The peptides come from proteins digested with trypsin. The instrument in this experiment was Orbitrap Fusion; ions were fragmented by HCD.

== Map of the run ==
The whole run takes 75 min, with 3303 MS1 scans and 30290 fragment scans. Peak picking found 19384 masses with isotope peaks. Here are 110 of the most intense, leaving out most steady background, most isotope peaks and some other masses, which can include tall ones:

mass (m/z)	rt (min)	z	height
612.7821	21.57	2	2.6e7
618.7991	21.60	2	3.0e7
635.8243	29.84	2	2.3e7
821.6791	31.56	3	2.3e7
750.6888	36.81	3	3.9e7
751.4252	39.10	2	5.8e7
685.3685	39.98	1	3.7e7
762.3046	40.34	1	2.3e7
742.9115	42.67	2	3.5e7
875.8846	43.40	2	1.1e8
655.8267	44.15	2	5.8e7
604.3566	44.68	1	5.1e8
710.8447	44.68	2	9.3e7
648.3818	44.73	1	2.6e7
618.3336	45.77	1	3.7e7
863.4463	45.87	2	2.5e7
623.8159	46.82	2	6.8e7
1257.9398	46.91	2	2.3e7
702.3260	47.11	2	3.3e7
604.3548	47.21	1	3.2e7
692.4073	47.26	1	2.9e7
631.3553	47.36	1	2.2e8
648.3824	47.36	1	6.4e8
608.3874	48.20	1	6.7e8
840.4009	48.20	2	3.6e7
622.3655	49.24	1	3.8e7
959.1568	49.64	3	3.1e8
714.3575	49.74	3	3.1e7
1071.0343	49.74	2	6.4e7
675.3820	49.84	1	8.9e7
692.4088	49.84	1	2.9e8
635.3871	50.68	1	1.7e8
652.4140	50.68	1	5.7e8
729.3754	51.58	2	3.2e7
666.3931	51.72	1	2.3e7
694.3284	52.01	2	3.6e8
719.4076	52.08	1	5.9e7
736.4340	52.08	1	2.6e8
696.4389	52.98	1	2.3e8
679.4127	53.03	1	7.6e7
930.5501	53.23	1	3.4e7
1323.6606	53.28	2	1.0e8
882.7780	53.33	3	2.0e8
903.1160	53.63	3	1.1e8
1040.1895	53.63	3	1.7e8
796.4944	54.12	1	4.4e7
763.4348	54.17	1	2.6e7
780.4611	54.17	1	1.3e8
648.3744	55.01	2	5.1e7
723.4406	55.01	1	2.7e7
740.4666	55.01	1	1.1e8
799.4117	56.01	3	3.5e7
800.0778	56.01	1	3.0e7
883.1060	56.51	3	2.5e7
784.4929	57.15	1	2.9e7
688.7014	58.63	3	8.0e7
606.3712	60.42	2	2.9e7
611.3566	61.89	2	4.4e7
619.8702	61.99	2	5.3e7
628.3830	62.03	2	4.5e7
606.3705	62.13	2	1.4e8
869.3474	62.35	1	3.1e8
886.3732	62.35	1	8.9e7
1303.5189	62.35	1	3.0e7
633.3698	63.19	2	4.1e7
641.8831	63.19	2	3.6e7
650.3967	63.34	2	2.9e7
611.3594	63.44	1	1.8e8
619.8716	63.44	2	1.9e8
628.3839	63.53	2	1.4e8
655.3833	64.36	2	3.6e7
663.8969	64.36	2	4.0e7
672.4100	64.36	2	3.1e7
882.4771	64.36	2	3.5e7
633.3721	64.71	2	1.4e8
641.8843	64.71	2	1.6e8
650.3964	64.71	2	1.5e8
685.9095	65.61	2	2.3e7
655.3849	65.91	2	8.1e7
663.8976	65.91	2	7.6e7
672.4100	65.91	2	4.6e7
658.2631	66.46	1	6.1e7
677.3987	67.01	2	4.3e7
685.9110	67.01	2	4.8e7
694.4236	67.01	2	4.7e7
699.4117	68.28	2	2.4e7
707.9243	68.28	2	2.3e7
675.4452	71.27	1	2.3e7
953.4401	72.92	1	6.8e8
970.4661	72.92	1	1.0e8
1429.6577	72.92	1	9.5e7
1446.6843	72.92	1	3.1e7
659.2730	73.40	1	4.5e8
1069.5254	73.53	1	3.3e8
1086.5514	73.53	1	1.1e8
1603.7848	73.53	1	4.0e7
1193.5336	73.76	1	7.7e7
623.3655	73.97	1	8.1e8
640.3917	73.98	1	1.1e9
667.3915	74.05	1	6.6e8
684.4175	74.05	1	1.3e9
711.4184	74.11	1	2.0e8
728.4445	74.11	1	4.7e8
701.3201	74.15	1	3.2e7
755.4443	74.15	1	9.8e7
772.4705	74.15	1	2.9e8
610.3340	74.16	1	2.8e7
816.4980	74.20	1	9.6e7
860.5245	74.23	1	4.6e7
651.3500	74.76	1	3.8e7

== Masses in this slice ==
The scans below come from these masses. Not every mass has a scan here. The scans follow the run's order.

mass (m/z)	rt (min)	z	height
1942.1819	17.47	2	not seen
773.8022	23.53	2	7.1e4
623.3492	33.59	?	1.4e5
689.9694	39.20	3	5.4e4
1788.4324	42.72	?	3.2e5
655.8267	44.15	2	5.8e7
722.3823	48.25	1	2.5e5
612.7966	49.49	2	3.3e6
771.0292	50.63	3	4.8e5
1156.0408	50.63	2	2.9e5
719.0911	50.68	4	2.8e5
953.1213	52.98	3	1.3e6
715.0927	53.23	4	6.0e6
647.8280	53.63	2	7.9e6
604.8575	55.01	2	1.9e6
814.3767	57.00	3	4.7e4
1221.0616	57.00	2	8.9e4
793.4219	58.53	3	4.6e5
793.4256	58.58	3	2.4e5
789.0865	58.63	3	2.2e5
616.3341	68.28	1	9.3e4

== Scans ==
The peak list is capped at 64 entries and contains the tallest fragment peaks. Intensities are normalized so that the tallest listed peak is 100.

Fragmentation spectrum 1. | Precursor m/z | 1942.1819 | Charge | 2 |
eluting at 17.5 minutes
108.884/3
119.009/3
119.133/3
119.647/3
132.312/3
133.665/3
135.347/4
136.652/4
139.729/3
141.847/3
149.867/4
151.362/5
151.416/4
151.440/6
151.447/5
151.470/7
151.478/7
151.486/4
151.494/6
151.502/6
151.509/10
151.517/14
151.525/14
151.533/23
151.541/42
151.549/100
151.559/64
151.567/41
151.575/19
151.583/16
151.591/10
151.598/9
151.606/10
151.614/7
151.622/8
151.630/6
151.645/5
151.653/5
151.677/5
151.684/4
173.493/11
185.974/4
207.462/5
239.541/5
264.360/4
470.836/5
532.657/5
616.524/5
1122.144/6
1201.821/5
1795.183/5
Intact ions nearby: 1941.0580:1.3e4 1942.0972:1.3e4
Ion assignments: nothing assigned
Sequence: none found

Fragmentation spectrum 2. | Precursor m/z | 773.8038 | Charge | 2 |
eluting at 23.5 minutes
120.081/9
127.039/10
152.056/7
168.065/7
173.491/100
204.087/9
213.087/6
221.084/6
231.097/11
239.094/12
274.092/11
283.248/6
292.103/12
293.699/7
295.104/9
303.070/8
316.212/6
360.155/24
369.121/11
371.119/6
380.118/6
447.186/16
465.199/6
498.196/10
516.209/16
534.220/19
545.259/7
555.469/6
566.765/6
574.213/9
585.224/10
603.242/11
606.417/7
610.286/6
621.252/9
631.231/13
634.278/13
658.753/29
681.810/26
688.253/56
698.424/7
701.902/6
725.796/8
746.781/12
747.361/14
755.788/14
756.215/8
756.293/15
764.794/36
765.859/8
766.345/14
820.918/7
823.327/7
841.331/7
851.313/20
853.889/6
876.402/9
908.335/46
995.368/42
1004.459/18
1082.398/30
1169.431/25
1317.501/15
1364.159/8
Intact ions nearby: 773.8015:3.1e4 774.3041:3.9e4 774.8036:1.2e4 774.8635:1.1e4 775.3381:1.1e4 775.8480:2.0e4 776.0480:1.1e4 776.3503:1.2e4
Ion assignments:
574.213,y_5
631.231,y_6 +G
688.253,y_7 +G
851.313,y_8 +Y
908.335,y_9 +G
995.368,y_10 +S
1082.398,y_11 +S
1169.431,y_12 +S
585.224,y_12++
658.753,y_13++ +F
231.097,b_2 +ET
465.199,b_4 +FS
213.087,b_2-H2O
360.155,b_3-H2O
447.186,b_4-H2O
534.220,b_5-H2O
621.252,b_6-H2O
841.331,b_8-H2O
764.794,precursor-H2O++
120.081,Imm-F
Sequence: ETFSSSGYGGSDHTD (0.99)

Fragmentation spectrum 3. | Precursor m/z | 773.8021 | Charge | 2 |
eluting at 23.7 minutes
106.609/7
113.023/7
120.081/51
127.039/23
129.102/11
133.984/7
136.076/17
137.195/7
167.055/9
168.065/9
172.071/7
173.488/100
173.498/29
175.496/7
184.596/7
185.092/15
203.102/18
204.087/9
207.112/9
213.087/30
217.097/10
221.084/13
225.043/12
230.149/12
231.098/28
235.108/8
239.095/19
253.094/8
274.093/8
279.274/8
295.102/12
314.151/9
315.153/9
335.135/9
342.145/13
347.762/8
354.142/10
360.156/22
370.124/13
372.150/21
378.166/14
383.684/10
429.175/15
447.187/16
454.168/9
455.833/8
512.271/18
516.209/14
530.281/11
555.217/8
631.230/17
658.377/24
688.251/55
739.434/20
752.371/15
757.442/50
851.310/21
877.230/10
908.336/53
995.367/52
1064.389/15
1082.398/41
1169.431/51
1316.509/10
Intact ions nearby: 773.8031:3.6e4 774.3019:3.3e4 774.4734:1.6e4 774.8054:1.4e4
The same precursor as scan 2 and at about the same time. Shared peaks include that scan's b_2, y_6, y_7, y_8, y_9, y_10, y_11 and y_12.
Ion assignments:
372.150,y_3 +HTD
631.230,y_6 +GSD
688.251,y_7 +G
851.310,y_8 +Y
908.336,y_9 +G
995.367,y_10 +S
1082.398,y_11 +S
1169.431,y_12 +S
1316.509,y_13 +F
231.098,b_2 +ET
378.166,b_3 +F
354.142,y_3-H2O
1064.389,y_11-H2O
213.087,b_2-H2O
360.156,b_3-H2O
447.187,b_4-H2O
203.102,a_2
207.112,internal-FS-CO
217.097,internal-FS-H2O
235.108,internal-FS
253.094,internal-DH
335.135,internal-GYGG
120.081,Imm-F
136.076,Imm-Y
Sequence: ETFSSSGYGGSDHTD (0.99)

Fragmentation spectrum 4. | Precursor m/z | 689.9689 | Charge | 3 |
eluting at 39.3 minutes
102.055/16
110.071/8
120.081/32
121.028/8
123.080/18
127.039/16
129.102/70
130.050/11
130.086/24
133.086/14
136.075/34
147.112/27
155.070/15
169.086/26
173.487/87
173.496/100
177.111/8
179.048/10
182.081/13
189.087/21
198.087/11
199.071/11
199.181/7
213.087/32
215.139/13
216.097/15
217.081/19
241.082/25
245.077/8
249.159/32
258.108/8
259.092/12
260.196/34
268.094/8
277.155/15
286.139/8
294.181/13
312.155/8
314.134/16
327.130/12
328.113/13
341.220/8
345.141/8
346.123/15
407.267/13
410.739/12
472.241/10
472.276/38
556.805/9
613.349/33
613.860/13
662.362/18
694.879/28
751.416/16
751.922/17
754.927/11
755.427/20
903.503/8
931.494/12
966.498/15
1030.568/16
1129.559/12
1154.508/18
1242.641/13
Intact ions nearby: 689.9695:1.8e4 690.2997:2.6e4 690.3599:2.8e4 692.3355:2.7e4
Ion assignments: nothing assigned
Sequence: no confident match

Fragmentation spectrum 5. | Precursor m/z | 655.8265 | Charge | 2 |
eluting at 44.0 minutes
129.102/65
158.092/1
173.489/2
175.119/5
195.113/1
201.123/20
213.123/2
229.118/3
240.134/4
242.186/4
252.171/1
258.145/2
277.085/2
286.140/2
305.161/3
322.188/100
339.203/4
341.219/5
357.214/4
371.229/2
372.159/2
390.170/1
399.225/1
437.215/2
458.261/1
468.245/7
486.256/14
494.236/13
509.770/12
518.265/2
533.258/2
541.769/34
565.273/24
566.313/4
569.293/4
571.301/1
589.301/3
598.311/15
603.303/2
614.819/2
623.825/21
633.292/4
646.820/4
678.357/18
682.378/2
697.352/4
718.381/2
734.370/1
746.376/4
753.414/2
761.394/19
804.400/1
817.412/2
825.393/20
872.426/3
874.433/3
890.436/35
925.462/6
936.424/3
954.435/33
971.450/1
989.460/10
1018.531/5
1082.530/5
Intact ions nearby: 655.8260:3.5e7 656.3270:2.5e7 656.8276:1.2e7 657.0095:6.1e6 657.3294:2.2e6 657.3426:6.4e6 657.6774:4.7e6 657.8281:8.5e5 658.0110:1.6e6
Ion assignments:
175.119,y_1 +R
322.188,y_2 +F
437.215,y_3 +D
494.236,y_4 +G
565.273,y_5 +A
678.357,y_6 +L
825.393,y_7 +M[Oxidation]
954.435,y_8 +E
1082.530,y_9 +K
541.769,y_9++
598.311,y_10++ +L
229.118,b_2 +DL
357.214,b_3 +K
486.256,b_4 +E
633.292,b_5 +M[Oxidation]
746.376,b_6 +L
817.412,b_7 +A
874.433,b_8 +G
989.460,b_9 +D
158.092,y_1-NH3
305.161,y_2-NH3
761.394,y_7-CH4SO
890.436,y_8-CH4SO
936.424,y_8-H2O
1018.531,y_9-CH4SO
509.770,y_9-CH4SO++
533.258,y_9-NH3++
566.313,y_10-CH4SO++
589.301,y_10-H2O++
339.203,b_3-H2O
468.245,b_4-H2O
569.293,b_5-CH4SO
682.378,b_6-CH4SO
753.414,b_7-CH4SO
925.462,b_9-CH4SO
971.450,b_9-H2O
201.123,a_2
458.261,a_4
718.381,a_6
623.825,precursor-CH4SO++
646.820,precursor-H2O++
240.134,internal-KE-H2O
242.186,internal-LK
258.145,internal-KE
277.085,internal-EM[Oxidation]
371.229,internal-LKE
372.159,internal-EM[Oxidation]L-H2O
390.170,internal-EM[Oxidation]L
518.265,internal-LKEM[Oxidation]
Sequence: DLKEM[Oxidation]LAGDFR (0.99)

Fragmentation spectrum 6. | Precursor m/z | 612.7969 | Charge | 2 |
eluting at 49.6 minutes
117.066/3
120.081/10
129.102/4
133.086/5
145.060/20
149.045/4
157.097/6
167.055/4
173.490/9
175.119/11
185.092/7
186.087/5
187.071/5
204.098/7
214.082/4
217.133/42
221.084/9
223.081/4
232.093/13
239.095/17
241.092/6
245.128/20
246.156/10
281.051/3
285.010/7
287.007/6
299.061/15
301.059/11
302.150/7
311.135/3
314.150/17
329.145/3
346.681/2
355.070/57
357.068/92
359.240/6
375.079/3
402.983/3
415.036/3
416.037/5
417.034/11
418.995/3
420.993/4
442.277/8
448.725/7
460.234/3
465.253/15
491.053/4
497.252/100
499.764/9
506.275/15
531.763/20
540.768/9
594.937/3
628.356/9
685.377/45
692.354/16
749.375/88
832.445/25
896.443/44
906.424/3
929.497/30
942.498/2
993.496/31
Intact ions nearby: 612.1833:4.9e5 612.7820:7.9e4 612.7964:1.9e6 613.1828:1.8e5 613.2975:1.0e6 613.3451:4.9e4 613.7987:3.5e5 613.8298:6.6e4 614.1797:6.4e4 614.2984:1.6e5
Ion assignments:
175.119,y_1 +R
246.156,y_2 +A
359.240,y_3 +I
506.275,y_4 +M[Oxidation]
692.354,y_5 +W
346.681,y_5++
749.375,y_6 +G
896.443,y_7 +F
448.725,y_7++
993.496,y_8 +P
497.252,y_8++
540.768,y_9++ +S
145.060,b_2 +SG
232.093,b_3 +S
329.145,b_4 +P
442.277,y_4-CH4SO
628.356,y_5-CH4SO
685.377,y_6-CH4SO
832.445,y_7-CH4SO
929.497,y_8-CH4SO
465.253,y_8-CH4SO++
531.763,y_9-H2O++
214.082,b_3-H2O
311.135,b_4-H2O
117.066,a_2
204.098,a_3
157.097,internal-SP-CO
185.092,internal-SP
217.133,internal-PF-CO
245.128,internal-PF
302.150,internal-PFG
120.081,Imm-F
Sequence: SGSPFGWM[Oxidation]IAR (0.99)

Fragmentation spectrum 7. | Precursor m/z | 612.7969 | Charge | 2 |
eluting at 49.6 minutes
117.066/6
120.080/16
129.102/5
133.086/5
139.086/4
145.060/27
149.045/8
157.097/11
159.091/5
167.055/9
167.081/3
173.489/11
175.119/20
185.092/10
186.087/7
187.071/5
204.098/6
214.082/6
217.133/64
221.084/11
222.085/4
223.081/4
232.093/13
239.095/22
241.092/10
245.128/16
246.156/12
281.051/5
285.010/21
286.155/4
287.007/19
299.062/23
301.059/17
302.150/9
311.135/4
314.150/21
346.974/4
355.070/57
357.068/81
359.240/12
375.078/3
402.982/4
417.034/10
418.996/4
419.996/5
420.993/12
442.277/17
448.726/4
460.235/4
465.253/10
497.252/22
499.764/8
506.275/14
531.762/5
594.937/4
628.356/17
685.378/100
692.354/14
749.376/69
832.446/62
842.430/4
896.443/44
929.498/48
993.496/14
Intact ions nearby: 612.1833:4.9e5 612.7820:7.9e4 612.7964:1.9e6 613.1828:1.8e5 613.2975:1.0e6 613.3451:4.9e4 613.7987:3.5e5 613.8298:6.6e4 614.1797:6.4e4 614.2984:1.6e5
The same precursor as scan 6 and at about the same time. The peaks in common include that scan's y_3, y_4, y_5, y_6, y_7, y_7++, y_8 and y_8++.
Ion assignments:
175.119,y_1 +R
246.156,y_2 +A
359.240,y_3 +I
506.275,y_4 +M[Oxidation]
692.354,y_5 +W
749.376,y_6 +G
896.443,y_7 +F
448.726,y_7++
993.496,y_8 +P
497.252,y_8++
145.060,b_2 +SG
232.093,b_3 +S
442.277,y_4-CH4SO
628.356,y_5-CH4SO
685.378,y_6-CH4SO
832.446,y_7-CH4SO
929.498,y_8-CH4SO
465.253,y_8-CH4SO++
531.762,y_9-H2O++
214.082,b_3-H2O
311.135,b_4-H2O
117.066,a_2
204.098,a_3
302.150,internal-PFG
120.080,Imm-F
159.091,Imm-W
Sequence: SGSPFGWM[Oxidation]IAR (0.99)

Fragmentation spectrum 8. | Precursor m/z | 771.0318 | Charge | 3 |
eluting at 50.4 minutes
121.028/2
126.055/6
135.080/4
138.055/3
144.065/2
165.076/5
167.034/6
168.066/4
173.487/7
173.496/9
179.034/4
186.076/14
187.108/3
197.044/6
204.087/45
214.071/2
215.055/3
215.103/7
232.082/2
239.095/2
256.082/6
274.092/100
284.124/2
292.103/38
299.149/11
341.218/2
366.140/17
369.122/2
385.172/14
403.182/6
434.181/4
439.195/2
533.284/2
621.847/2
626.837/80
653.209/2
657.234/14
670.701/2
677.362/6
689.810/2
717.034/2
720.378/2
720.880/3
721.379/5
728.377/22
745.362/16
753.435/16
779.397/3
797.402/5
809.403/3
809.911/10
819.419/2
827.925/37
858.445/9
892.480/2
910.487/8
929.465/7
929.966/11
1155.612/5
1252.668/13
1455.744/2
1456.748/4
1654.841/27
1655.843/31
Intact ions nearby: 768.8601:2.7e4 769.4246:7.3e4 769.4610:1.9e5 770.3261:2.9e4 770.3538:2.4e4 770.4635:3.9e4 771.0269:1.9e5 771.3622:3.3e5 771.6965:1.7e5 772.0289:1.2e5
Ion assignments:
533.284,y_4
745.362,y_6 +PD
858.445,y_7 +L
1155.612,y_10 +PTV
1252.668,y_11 +P
626.837,y_11++
677.362,y_12++ +T
720.880,y_13++ +S
215.103,b_2 +DV
403.182,b_4 +ST
797.402,b_8
910.487,b_9 +L
284.124,b_3-H2O
385.172,b_4-H2O
779.397,b_8-H2O
892.480,b_9-H2O
187.108,a_2
138.055,HexNAc fragment oxonium
144.065,HexNAc fragment oxonium
168.066,HexNAc-2H2O oxonium
186.076,HexNAc-H2O oxonium
204.087,HexNAc oxonium
274.092,NeuAc-H2O oxonium
292.103,NeuAc oxonium
366.140,HexHexNAc oxonium
657.234,HexHexNAcNeuAc oxonium
827.925,Y0++
929.465,Y1++
1654.841,Y0
721.379,y_13++ iso1
929.966,Y1++ iso1
1655.843,Y0 iso1
Sequence: DVSTPPTVLPDNFPR with O-linked sugar of composition HexNAc1Hex1NeuAc1 (+656.228 Da) (unlocalised) (0.90)

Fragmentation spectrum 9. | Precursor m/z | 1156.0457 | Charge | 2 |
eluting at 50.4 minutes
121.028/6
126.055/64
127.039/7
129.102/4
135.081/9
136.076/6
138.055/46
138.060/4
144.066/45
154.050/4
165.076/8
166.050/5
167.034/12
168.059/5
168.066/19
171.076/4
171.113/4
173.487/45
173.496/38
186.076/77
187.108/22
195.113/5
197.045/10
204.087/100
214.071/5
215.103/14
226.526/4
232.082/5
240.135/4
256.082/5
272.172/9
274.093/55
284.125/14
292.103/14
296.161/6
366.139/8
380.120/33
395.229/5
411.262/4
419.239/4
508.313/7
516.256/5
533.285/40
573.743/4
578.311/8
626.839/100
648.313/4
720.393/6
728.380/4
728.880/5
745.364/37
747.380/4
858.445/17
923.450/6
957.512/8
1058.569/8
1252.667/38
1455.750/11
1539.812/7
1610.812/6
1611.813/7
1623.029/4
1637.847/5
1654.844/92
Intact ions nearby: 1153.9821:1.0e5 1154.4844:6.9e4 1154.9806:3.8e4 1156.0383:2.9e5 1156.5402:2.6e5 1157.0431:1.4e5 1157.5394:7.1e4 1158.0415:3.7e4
Ion assignments:
272.172,y_2 +PR
419.239,y_3 +F
533.285,y_4 +N
648.313,y_5 +D
745.364,y_6 +P
858.445,y_7 +L
957.512,y_8 +V
1058.569,y_9 +T
578.311,y_10++ +P
1252.667,y_11 +P
626.839,y_11++
1539.812,y_14 +VST
215.103,b_2 +DV
516.256,y_4-NH3
284.125,b_3-H2O
187.108,a_2
138.055,HexNAc fragment oxonium
144.066,HexNAc fragment oxonium
168.066,HexNAc-2H2O oxonium
186.076,HexNAc-H2O oxonium
204.087,HexNAc oxonium
274.093,NeuAc-H2O oxonium
292.103,NeuAc oxonium
366.139,HexHexNAc oxonium
1654.844,Y0
195.113,internal-PP
296.161,internal-TPP
395.229,internal-PPTV
411.262,internal-PTVL
508.313,internal-PPTVL
Sequence: DVSTPPTVLPDNFPR with O-linked sugar of composition HexNAc1Hex1NeuAc1 (+656.228 Da) (unlocalised) (0.90)

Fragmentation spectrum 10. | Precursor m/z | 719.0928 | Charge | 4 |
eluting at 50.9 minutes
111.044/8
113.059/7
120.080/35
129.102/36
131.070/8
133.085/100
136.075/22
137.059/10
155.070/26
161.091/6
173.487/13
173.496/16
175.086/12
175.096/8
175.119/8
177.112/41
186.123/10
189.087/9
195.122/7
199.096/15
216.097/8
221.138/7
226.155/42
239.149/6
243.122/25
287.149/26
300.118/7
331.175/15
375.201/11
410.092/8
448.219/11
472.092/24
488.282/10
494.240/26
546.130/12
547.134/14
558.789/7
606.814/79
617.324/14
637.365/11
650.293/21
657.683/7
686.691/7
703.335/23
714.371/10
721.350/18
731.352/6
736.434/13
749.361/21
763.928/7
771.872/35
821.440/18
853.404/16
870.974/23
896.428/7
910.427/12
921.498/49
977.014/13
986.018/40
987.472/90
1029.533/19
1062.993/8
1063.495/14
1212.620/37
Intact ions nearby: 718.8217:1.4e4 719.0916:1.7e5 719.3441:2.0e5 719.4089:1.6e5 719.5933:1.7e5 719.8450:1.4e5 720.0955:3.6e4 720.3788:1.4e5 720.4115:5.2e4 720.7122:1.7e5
Ion assignments:
175.119,y_1 +R
488.282,y_4 +ALE
617.324,y_5 +E
987.472,y_9
494.240,y_9++
1212.620,y_11 +PK
606.814,y_11++
721.350,y_13++ +ND
771.872,y_14++ +T
853.404,y_15++ +Y
910.427,y_16++ +N
1062.993,y_19++ +FGT
186.123,b_2 +GK
448.219,b_4 +DF
650.293,b_5 +W[Oxidation]
749.361,b_6 +V
896.428,b_7 +F
216.097,b_4-NH3++
731.352,b_6-H2O
120.080,Imm-F
136.075,Imm-Y
1063.495,y_19++ iso1
Sequence: GKDFW[Oxidation]VFGTNYTNDPKPGTDEALER (0.90)

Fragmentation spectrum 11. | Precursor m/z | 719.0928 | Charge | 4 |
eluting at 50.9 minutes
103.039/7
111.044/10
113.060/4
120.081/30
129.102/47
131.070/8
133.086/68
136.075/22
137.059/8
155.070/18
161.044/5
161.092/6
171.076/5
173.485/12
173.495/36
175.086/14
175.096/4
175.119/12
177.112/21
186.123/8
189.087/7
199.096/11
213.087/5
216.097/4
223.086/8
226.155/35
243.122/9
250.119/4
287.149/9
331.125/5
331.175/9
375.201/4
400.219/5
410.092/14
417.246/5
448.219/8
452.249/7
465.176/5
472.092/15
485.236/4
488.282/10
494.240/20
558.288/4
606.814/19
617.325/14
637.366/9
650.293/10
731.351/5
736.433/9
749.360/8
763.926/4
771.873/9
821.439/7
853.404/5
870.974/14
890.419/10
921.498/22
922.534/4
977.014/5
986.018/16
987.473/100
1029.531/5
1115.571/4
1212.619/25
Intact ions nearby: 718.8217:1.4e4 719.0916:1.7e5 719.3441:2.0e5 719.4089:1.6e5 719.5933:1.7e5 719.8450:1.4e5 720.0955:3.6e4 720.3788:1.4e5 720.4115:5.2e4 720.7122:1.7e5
The same precursor as scan 10 and at about the same time. Shared peaks include that scan's y_4, y_5, y_9, y_9++, y_11, y_11++, y_14++ and y_15++.
Ion assignments:
175.119,y_1 +R
417.246,y_3 +LE
488.282,y_4 +A
617.325,y_5 +E
890.419,y_8 +GTD
987.473,y_9 +P
494.240,y_9++
1115.571,y_10 +K
558.288,y_10++
1212.619,y_11 +P
606.814,y_11++
771.873,y_14++ +TND
853.404,y_15++ +Y
186.123,b_2 +GK
448.219,b_4 +DF
650.293,b_5 +W[Oxidation]
749.360,b_6 +V
400.219,y_3-NH3
485.236,y_9-H2O++
216.097,b_4-NH3++
731.351,b_6-H2O
331.125,internal-TND
465.176,internal-DFW[Oxidation]
120.081,Imm-F
136.075,Imm-Y
Sequence: GKDFW[Oxidation]VFGTNYTNDPKPGTDEALER (0.90)

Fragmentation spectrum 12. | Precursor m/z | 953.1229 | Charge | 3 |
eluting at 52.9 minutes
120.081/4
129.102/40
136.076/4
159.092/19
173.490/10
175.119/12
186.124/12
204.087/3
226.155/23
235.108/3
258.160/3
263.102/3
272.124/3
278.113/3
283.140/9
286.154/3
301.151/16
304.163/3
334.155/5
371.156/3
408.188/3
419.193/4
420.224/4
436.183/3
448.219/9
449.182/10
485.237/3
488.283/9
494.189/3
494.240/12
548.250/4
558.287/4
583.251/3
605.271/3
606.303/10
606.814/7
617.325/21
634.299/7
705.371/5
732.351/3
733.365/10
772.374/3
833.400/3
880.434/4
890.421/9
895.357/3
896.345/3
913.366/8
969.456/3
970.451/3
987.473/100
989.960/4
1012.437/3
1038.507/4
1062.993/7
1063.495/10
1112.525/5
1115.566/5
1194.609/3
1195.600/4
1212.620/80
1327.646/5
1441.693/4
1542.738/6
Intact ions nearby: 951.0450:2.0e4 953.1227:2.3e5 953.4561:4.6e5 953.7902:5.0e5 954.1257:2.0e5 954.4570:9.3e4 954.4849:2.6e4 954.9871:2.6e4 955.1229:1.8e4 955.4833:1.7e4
Against scan 10, the neutral mass is about 16.00 Da lighter. The peaks in common include that scan's y_1, y_4, y_5, y_9, y_9++, y_11, y_11++ and y_19++. Shifted by that mass: that scan's b_5 to 634.299, b_6 to 733.365, b_7 to 880.434.
Ion assignments:
175.119,y_1 +R
304.163,y_2 +E
488.283,y_4 +AL
617.325,y_5 +E
732.351,y_6 +D
833.400,y_7 +T
890.421,y_8 +G
987.473,y_9 +P
494.240,y_9++
1115.566,y_10 +K
558.287,y_10++
1212.620,y_11 +P
606.814,y_11++
1327.646,y_12 +D
1441.693,y_13 +N
1542.738,y_14 +T
1062.993,y_19++
1112.525,y_20++ +V
186.124,b_2 +GK
301.151,b_3 +D
448.219,b_4 +F
634.299,b_5 +W
733.365,b_6 +V
880.434,b_7 +F
1038.507,b_9 +GT
1063.495,b_19++
286.154,y_2-H2O
969.456,y_9-H2O
970.451,y_9-NH3
485.237,y_9-H2O++
1194.609,y_11-H2O
1195.600,y_11-NH3
283.140,b_3-H2O
420.224,a_4
606.303,a_5
705.371,a_6
226.155,internal-PK
235.108,internal-DF-CO
263.102,internal-DF
278.113,internal-NY
334.155,internal-FW
371.156,internal-PGTD
436.183,internal-GTNY
449.182,internal-DFW
494.189,internal-YTND
548.250,internal-DFWV
120.081,Imm-F
136.076,Imm-Y
159.092,Imm-W
Sequence: GKDFWVFGTNYTNDPKPGTDEALER (0.99)

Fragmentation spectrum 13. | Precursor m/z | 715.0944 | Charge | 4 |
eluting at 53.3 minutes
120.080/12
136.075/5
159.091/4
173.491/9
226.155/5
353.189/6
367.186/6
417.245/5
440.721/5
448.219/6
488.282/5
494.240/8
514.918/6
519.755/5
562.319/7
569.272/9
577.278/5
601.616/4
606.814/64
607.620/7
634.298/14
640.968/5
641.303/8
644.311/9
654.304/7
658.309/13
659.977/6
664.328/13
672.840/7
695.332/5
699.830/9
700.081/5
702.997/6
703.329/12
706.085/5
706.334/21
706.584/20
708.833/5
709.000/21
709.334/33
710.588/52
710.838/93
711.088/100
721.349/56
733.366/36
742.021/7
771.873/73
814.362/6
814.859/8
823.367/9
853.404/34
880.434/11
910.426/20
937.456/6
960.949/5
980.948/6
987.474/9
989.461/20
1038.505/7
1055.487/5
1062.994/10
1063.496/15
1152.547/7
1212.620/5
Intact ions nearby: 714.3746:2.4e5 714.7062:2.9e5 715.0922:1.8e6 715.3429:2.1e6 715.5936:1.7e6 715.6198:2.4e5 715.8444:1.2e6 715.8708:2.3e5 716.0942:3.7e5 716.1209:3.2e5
Same neutral mass as scan 12, at another charge and at about the same time. Recurring here: scan 12's b_9, b_19++, y_4, y_9, y_9++, y_11, y_11++ and y_19++.
Ion assignments:
417.245,y_3 +LER
488.282,y_4 +A
987.474,y_9
494.240,y_9++
1212.620,y_11 +PK
606.814,y_11++
664.328,y_12++ +D
721.349,y_13++ +N
771.873,y_14++ +T
514.918,y_14+++
853.404,y_15++ +Y
569.272,y_15+++
910.426,y_16++ +N
960.949,y_17++ +T
640.968,y_17+++
989.461,y_18++ +G
659.977,y_18+++
1062.994,y_19++ +F
709.000,y_19+++
742.021,y_20+++ +V
448.219,b_4
634.298,b_5 +W
733.366,b_6 +V
367.186,b_6++
880.434,b_7 +F
440.721,b_7++
937.456,b_8 +G
1038.505,b_9 +T
519.755,b_9++
1152.547,b_10 +N
658.309,b_11++ +Y
708.833,b_12++ +T
823.367,b_14++ +ND
1063.496,b_19++
709.334,b_19+++
980.948,y_18-NH3++
699.830,b_12-H2O++
814.859,b_14-NH3++
710.588,precursor-H2O++++
710.838,precursor-NH3++++
226.155,internal-PK
577.278,internal-KDFW
120.080,Imm-F
136.075,Imm-Y
159.091,Imm-W
641.303,y_17+++ iso1
711.088,precursor-NH3++++ iso1
Sequence: GKDFWVFGTNYTNDPKPGTDEALER (0.99)

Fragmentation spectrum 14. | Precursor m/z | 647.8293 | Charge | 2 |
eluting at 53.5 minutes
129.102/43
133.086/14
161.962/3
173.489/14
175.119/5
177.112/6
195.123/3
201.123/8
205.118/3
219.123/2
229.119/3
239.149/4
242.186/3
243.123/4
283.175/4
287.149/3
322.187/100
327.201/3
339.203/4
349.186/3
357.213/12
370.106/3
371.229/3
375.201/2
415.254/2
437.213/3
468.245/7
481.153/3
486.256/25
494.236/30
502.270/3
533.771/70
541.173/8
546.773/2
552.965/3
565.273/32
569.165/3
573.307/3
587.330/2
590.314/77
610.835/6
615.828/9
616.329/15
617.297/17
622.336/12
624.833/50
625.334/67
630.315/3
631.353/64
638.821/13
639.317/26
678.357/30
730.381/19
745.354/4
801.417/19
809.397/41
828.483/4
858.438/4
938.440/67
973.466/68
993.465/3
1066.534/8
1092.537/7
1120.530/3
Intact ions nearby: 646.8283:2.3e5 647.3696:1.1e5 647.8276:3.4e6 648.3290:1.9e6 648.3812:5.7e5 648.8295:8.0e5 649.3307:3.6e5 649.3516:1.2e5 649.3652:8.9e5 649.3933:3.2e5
Against scan 5, this peptide measures about 15.99 Da lighter. The peaks in common include scan 5's b_3, b_4, y_1, y_2, y_3, y_4, y_5 and y_6. Moved by the same mass: scan 5's b_5 to 617.297, b_6 to 730.381, b_7 to 801.417, b_8 to 858.438, b_9 to 973.466.
Ion assignments:
175.119,y_1 +R
322.187,y_2 +F
437.213,y_3 +D
494.236,y_4 +G
565.273,y_5 +A
678.357,y_6 +L
809.397,y_7 +M
938.440,y_8 +E
1066.534,y_9 +K
533.771,y_9++
590.314,y_10++ +L
229.119,b_2 +DL
357.213,b_3 +K
486.256,b_4 +E
617.297,b_5 +M
730.381,b_6 +L
801.417,b_7 +A
858.438,b_8 +G
973.466,b_9 +D
1120.530,b_10 +F
339.203,b_3-H2O
468.245,b_4-H2O
201.123,a_2
1092.537,a_10
638.821,precursor-H2O++
639.317,precursor-NH3++
242.186,internal-LK
371.229,internal-LKE
502.270,internal-LKEM
Sequence: DLKEMLAGDFR (0.99)

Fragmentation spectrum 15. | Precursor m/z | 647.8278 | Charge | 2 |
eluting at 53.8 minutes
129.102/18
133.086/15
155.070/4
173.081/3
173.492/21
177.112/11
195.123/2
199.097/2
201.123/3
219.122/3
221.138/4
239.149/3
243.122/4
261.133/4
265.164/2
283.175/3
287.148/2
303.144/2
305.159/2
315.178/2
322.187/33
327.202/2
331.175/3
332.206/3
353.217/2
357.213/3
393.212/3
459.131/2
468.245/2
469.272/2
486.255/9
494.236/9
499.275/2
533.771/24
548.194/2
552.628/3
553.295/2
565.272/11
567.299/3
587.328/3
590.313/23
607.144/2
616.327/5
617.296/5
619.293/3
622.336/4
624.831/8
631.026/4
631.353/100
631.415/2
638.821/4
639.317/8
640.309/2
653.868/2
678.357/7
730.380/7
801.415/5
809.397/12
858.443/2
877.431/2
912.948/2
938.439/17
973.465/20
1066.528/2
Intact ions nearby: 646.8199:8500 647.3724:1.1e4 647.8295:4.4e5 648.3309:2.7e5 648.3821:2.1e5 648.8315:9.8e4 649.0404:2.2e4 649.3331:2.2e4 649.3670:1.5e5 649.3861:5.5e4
Same precursor as scan 14 and at about the same time. Recurring here: scan 14's y_4, y_5, y_6, y_7, y_8, y_9, y_9++ and y_10++.
Ion assignments:
322.187,y_2 +FR
494.236,y_4 +GD
565.272,y_5 +A
678.357,y_6 +L
809.397,y_7 +M
938.439,y_8 +E
1066.528,y_9 +K
533.771,y_9++
590.313,y_10++ +L
357.213,b_3 +DLK
486.255,b_4 +E
617.296,b_5 +M
730.380,b_6 +L
801.415,b_7 +A
858.443,b_8 +G
973.465,b_9 +D
305.159,y_2-NH3
468.245,b_4-H2O
201.123,a_2
638.821,precursor-H2O++
639.317,precursor-NH3++
Sequence: DLKEMLAGDFR (0.99)

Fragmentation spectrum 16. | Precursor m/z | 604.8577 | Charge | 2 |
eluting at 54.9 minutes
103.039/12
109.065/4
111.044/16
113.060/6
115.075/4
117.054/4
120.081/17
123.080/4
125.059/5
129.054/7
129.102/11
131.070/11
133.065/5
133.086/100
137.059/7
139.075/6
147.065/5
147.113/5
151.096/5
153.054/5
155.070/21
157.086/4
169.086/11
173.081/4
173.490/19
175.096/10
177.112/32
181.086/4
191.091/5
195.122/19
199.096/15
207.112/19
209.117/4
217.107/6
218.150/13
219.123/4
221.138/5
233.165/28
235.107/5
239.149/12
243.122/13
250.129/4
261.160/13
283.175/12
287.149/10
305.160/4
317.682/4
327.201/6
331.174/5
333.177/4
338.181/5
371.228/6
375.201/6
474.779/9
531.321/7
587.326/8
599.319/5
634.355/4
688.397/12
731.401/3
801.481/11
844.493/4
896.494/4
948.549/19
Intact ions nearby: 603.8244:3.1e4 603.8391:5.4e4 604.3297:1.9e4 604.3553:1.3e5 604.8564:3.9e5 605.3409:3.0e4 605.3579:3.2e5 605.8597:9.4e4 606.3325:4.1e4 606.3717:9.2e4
Ion assignments:
147.113,y_1 +K
218.150,y_2 +A
333.177,y_3 +D
688.397,y_6 +NLK
801.481,y_7 +L
948.549,y_8 +F
474.779,y_8++
531.321,y_9++ +L
261.160,b_2 +FL
129.102,y_1-H2O
233.165,a_2
375.201,internal-FLN
120.081,Imm-F
Sequence: FLFLNLKDAK (0.99)

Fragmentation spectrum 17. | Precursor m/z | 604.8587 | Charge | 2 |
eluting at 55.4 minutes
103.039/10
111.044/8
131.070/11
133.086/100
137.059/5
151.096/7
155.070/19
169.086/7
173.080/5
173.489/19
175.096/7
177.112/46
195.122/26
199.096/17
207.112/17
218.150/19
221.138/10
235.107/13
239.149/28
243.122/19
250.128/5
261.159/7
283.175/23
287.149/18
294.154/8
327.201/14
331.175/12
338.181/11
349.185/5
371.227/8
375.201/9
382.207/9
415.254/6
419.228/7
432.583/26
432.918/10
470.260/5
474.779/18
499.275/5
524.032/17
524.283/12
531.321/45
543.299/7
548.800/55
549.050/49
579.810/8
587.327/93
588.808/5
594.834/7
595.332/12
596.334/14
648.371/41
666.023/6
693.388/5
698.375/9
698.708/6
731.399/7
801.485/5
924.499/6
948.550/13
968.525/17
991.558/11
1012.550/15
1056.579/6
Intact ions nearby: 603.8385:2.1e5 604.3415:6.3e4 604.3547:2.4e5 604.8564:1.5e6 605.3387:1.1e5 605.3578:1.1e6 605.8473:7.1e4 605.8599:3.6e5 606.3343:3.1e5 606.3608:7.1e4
Ion assignments:
218.150,y_2 +AK
801.485,y_7
948.550,y_8 +F
474.779,y_8++
531.321,y_9++ +L
261.159,b_2 +FL
991.558,b_8
Sequence: FLFLNLKDAK (0.40)

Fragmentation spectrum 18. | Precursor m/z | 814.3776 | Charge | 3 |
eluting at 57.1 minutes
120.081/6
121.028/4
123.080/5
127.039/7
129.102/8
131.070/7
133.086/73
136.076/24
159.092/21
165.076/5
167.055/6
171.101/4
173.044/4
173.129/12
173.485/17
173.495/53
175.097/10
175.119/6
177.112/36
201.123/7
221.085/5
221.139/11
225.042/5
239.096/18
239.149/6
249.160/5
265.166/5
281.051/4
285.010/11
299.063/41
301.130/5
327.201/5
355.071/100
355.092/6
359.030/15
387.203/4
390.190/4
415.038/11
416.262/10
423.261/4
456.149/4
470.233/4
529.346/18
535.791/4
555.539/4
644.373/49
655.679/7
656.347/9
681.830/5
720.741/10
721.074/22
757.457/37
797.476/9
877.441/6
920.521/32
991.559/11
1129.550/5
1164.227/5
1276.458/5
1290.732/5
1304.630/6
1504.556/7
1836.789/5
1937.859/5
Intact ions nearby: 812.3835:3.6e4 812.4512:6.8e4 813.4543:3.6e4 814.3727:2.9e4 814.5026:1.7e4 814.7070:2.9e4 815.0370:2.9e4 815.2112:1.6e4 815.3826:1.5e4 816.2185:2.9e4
Ion assignments:
175.119,y_1 +R
416.262,y_3 +QL
529.346,y_4 +I
644.373,y_5 +D
757.457,y_6 +I
920.521,y_7 +Y
991.559,y_8 +A
201.123,b_2 +SL
387.203,b_3 +W
1504.556,b_14-NH3
173.129,a_2
136.076,Imm-Y
159.092,Imm-W
Sequence: SLWNGDTGEC[Carbamidomethyl]TDNAYIDIQLR (0.90)

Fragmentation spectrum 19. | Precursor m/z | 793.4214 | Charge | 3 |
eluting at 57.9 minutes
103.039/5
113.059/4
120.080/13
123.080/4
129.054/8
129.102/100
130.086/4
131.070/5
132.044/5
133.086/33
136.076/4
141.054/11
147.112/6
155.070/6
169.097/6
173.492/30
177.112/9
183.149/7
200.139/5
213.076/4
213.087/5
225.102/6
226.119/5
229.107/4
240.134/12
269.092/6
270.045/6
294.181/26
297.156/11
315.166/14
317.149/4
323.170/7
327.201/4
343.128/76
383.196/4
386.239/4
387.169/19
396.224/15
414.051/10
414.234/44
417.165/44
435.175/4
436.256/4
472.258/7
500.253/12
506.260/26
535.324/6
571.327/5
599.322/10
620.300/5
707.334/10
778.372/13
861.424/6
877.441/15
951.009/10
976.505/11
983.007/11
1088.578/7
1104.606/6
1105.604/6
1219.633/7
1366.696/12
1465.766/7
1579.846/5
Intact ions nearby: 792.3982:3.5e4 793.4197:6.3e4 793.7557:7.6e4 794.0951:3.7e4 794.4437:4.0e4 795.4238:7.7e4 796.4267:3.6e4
Ion assignments:
147.112,y_1 +K
294.181,y_2 +F
506.260,y_4 +PD
620.300,y_5 +N
707.334,y_6 +S
778.372,y_7 +A
877.441,y_8 +V
976.505,y_9 +V
1104.606,y_10 +K
1219.633,y_11 +D
1366.696,y_12 +F
1465.766,y_13 +V
983.007,y_18++
315.166,b_3 +DAK
414.234,b_4 +V
129.102,y_1-H2O
130.086,y_1-NH3
951.009,y_18-CH4SO++
297.156,b_3-H2O
396.224,b_4-H2O
386.239,a_4
240.134,internal-PAA
387.169,internal-PAAM[Oxidation]
500.253,internal-PAAM[Oxidation]I
599.322,internal-PAAM[Oxidation]IV
120.080,Imm-F
1105.604,y_10 iso1
Sequence: DAKVPAAM[Oxidation]IVFDKVVASNPDFK (0.99)

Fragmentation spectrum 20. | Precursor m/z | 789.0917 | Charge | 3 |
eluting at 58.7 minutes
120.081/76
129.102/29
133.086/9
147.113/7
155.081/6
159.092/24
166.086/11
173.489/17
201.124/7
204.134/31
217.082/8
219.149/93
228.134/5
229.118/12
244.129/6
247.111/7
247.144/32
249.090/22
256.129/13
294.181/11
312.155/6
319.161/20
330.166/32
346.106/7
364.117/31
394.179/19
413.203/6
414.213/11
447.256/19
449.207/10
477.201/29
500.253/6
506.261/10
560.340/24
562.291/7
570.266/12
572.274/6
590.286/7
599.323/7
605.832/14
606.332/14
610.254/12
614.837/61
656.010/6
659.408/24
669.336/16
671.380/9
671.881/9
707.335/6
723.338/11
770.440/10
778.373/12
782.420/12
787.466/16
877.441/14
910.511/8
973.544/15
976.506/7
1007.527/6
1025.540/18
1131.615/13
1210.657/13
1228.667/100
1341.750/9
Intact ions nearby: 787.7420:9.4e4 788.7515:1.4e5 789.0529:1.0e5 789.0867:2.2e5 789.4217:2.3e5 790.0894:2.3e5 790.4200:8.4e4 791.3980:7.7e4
Ion assignments:
147.113,y_1 +K
294.181,y_2 +F
506.261,y_4 +PD
707.335,y_6 +SN
778.373,y_7 +A
877.441,y_8 +V
976.506,y_9 +V
129.102,y_1-H2O
247.144,b_5-H2O++
120.081,Imm-F
Sequence: DAKVPAAMIVFDKVVASNPDFK isolated at M+3 (0.90)

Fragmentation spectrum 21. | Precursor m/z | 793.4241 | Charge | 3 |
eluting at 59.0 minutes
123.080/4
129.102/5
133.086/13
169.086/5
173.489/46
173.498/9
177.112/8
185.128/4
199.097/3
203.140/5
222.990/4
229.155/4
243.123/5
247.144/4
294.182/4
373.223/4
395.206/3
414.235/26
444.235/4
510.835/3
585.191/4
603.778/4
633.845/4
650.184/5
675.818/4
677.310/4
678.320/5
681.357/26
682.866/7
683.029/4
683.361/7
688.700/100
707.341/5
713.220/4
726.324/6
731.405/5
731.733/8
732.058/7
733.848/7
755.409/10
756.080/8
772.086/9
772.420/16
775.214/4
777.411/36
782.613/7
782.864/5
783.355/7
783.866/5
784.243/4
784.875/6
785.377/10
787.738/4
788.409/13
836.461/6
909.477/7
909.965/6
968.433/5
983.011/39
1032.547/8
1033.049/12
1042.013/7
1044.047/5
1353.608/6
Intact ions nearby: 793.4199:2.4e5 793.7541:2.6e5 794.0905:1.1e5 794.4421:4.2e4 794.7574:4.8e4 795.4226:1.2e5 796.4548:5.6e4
Ion assignments: nothing assigned
Sequence: no confident match

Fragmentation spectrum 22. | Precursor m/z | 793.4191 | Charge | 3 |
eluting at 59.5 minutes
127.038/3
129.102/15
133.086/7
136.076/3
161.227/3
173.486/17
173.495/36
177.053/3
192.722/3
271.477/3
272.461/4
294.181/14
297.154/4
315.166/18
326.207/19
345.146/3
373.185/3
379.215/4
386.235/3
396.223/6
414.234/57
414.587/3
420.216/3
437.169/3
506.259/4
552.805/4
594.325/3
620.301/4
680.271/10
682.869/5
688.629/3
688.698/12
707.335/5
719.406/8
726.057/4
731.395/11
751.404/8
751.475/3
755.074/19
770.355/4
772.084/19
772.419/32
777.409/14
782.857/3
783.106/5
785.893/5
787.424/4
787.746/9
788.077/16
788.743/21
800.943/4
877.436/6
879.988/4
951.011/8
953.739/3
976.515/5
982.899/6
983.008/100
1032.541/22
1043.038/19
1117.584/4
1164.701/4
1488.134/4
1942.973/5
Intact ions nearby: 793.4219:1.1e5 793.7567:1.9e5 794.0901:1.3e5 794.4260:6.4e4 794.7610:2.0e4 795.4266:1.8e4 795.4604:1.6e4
Same precursor as scan 19, but 2 min later. The peaks in common include scan 19's b_4, y_2, y_4, y_5, y_6, y_8, y_9 and y_18++.
Ion assignments:
294.181,y_2 +FK
506.259,y_4 +PD
620.301,y_5 +N
707.335,y_6 +S
877.436,y_8 +VA
976.515,y_9 +V
552.805,y_10++ +K
983.008,y_18++
1032.541,y_19++ +V
688.698,y_19+++
731.395,y_20+++ +K
755.074,y_21+++ +A
315.166,b_3 +DAK
414.234,b_4 +V
751.404,b_14++
800.943,b_15++ +V
879.988,b_17++ +AS
1043.038,b_20++ +NPD
129.102,y_1-H2O
951.011,y_18-CH4SO++
297.154,b_3-H2O
396.223,b_4-H2O
772.084,precursor-CH4SO+++
787.424,precursor-H2O+++
787.746,precursor-NH3+++
772.419,precursor-CH4SO+++ iso1
788.077,precursor-NH3+++ iso1
Sequence: DAKVPAAM[Oxidation]IVFDKVVASNPDFK (0.90)

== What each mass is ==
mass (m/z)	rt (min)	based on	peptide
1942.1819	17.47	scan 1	unknown
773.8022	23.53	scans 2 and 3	ETFSSSGYGGSDHTD
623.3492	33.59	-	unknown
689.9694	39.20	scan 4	unknown
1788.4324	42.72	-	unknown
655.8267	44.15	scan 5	DLKEM[Oxidation]LAGDFR
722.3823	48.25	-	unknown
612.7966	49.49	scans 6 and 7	SGSPFGWM[Oxidation]IAR
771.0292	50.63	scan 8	DVSTPPTVLPDNFPR with O-linked sugar of composition HexNAc1Hex1NeuAc1 (+656.228 Da); the site is not settled
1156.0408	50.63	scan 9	DVSTPPTVLPDNFPR with O-linked sugar of composition HexNAc1Hex1NeuAc1 (+656.228 Da); the site is not settled
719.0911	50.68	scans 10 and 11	GKDFW[Oxidation]VFGTNYTNDPKPGTDEALER
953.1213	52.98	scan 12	GKDFWVFGTNYTNDPKPGTDEALER
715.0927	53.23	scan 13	GKDFWVFGTNYTNDPKPGTDEALER
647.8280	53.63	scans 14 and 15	DLKEMLAGDFR
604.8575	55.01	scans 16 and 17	FLFLNLKDAK
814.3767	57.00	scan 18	SLWNGDTGEC[Carbamidomethyl]TDNAYIDIQLR
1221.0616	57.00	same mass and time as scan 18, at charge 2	SLWNGDTGEC[Carbamidomethyl]TDNAYIDIQLR
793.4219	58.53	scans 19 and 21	DAKVPAAM[Oxidation]IVFDKVVASNPDFK
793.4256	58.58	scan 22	DAKVPAAM[Oxidation]IVFDKVVASNPDFK
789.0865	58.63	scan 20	DAKVPAAMIVFDKVVASNPDFK isolated at M+3
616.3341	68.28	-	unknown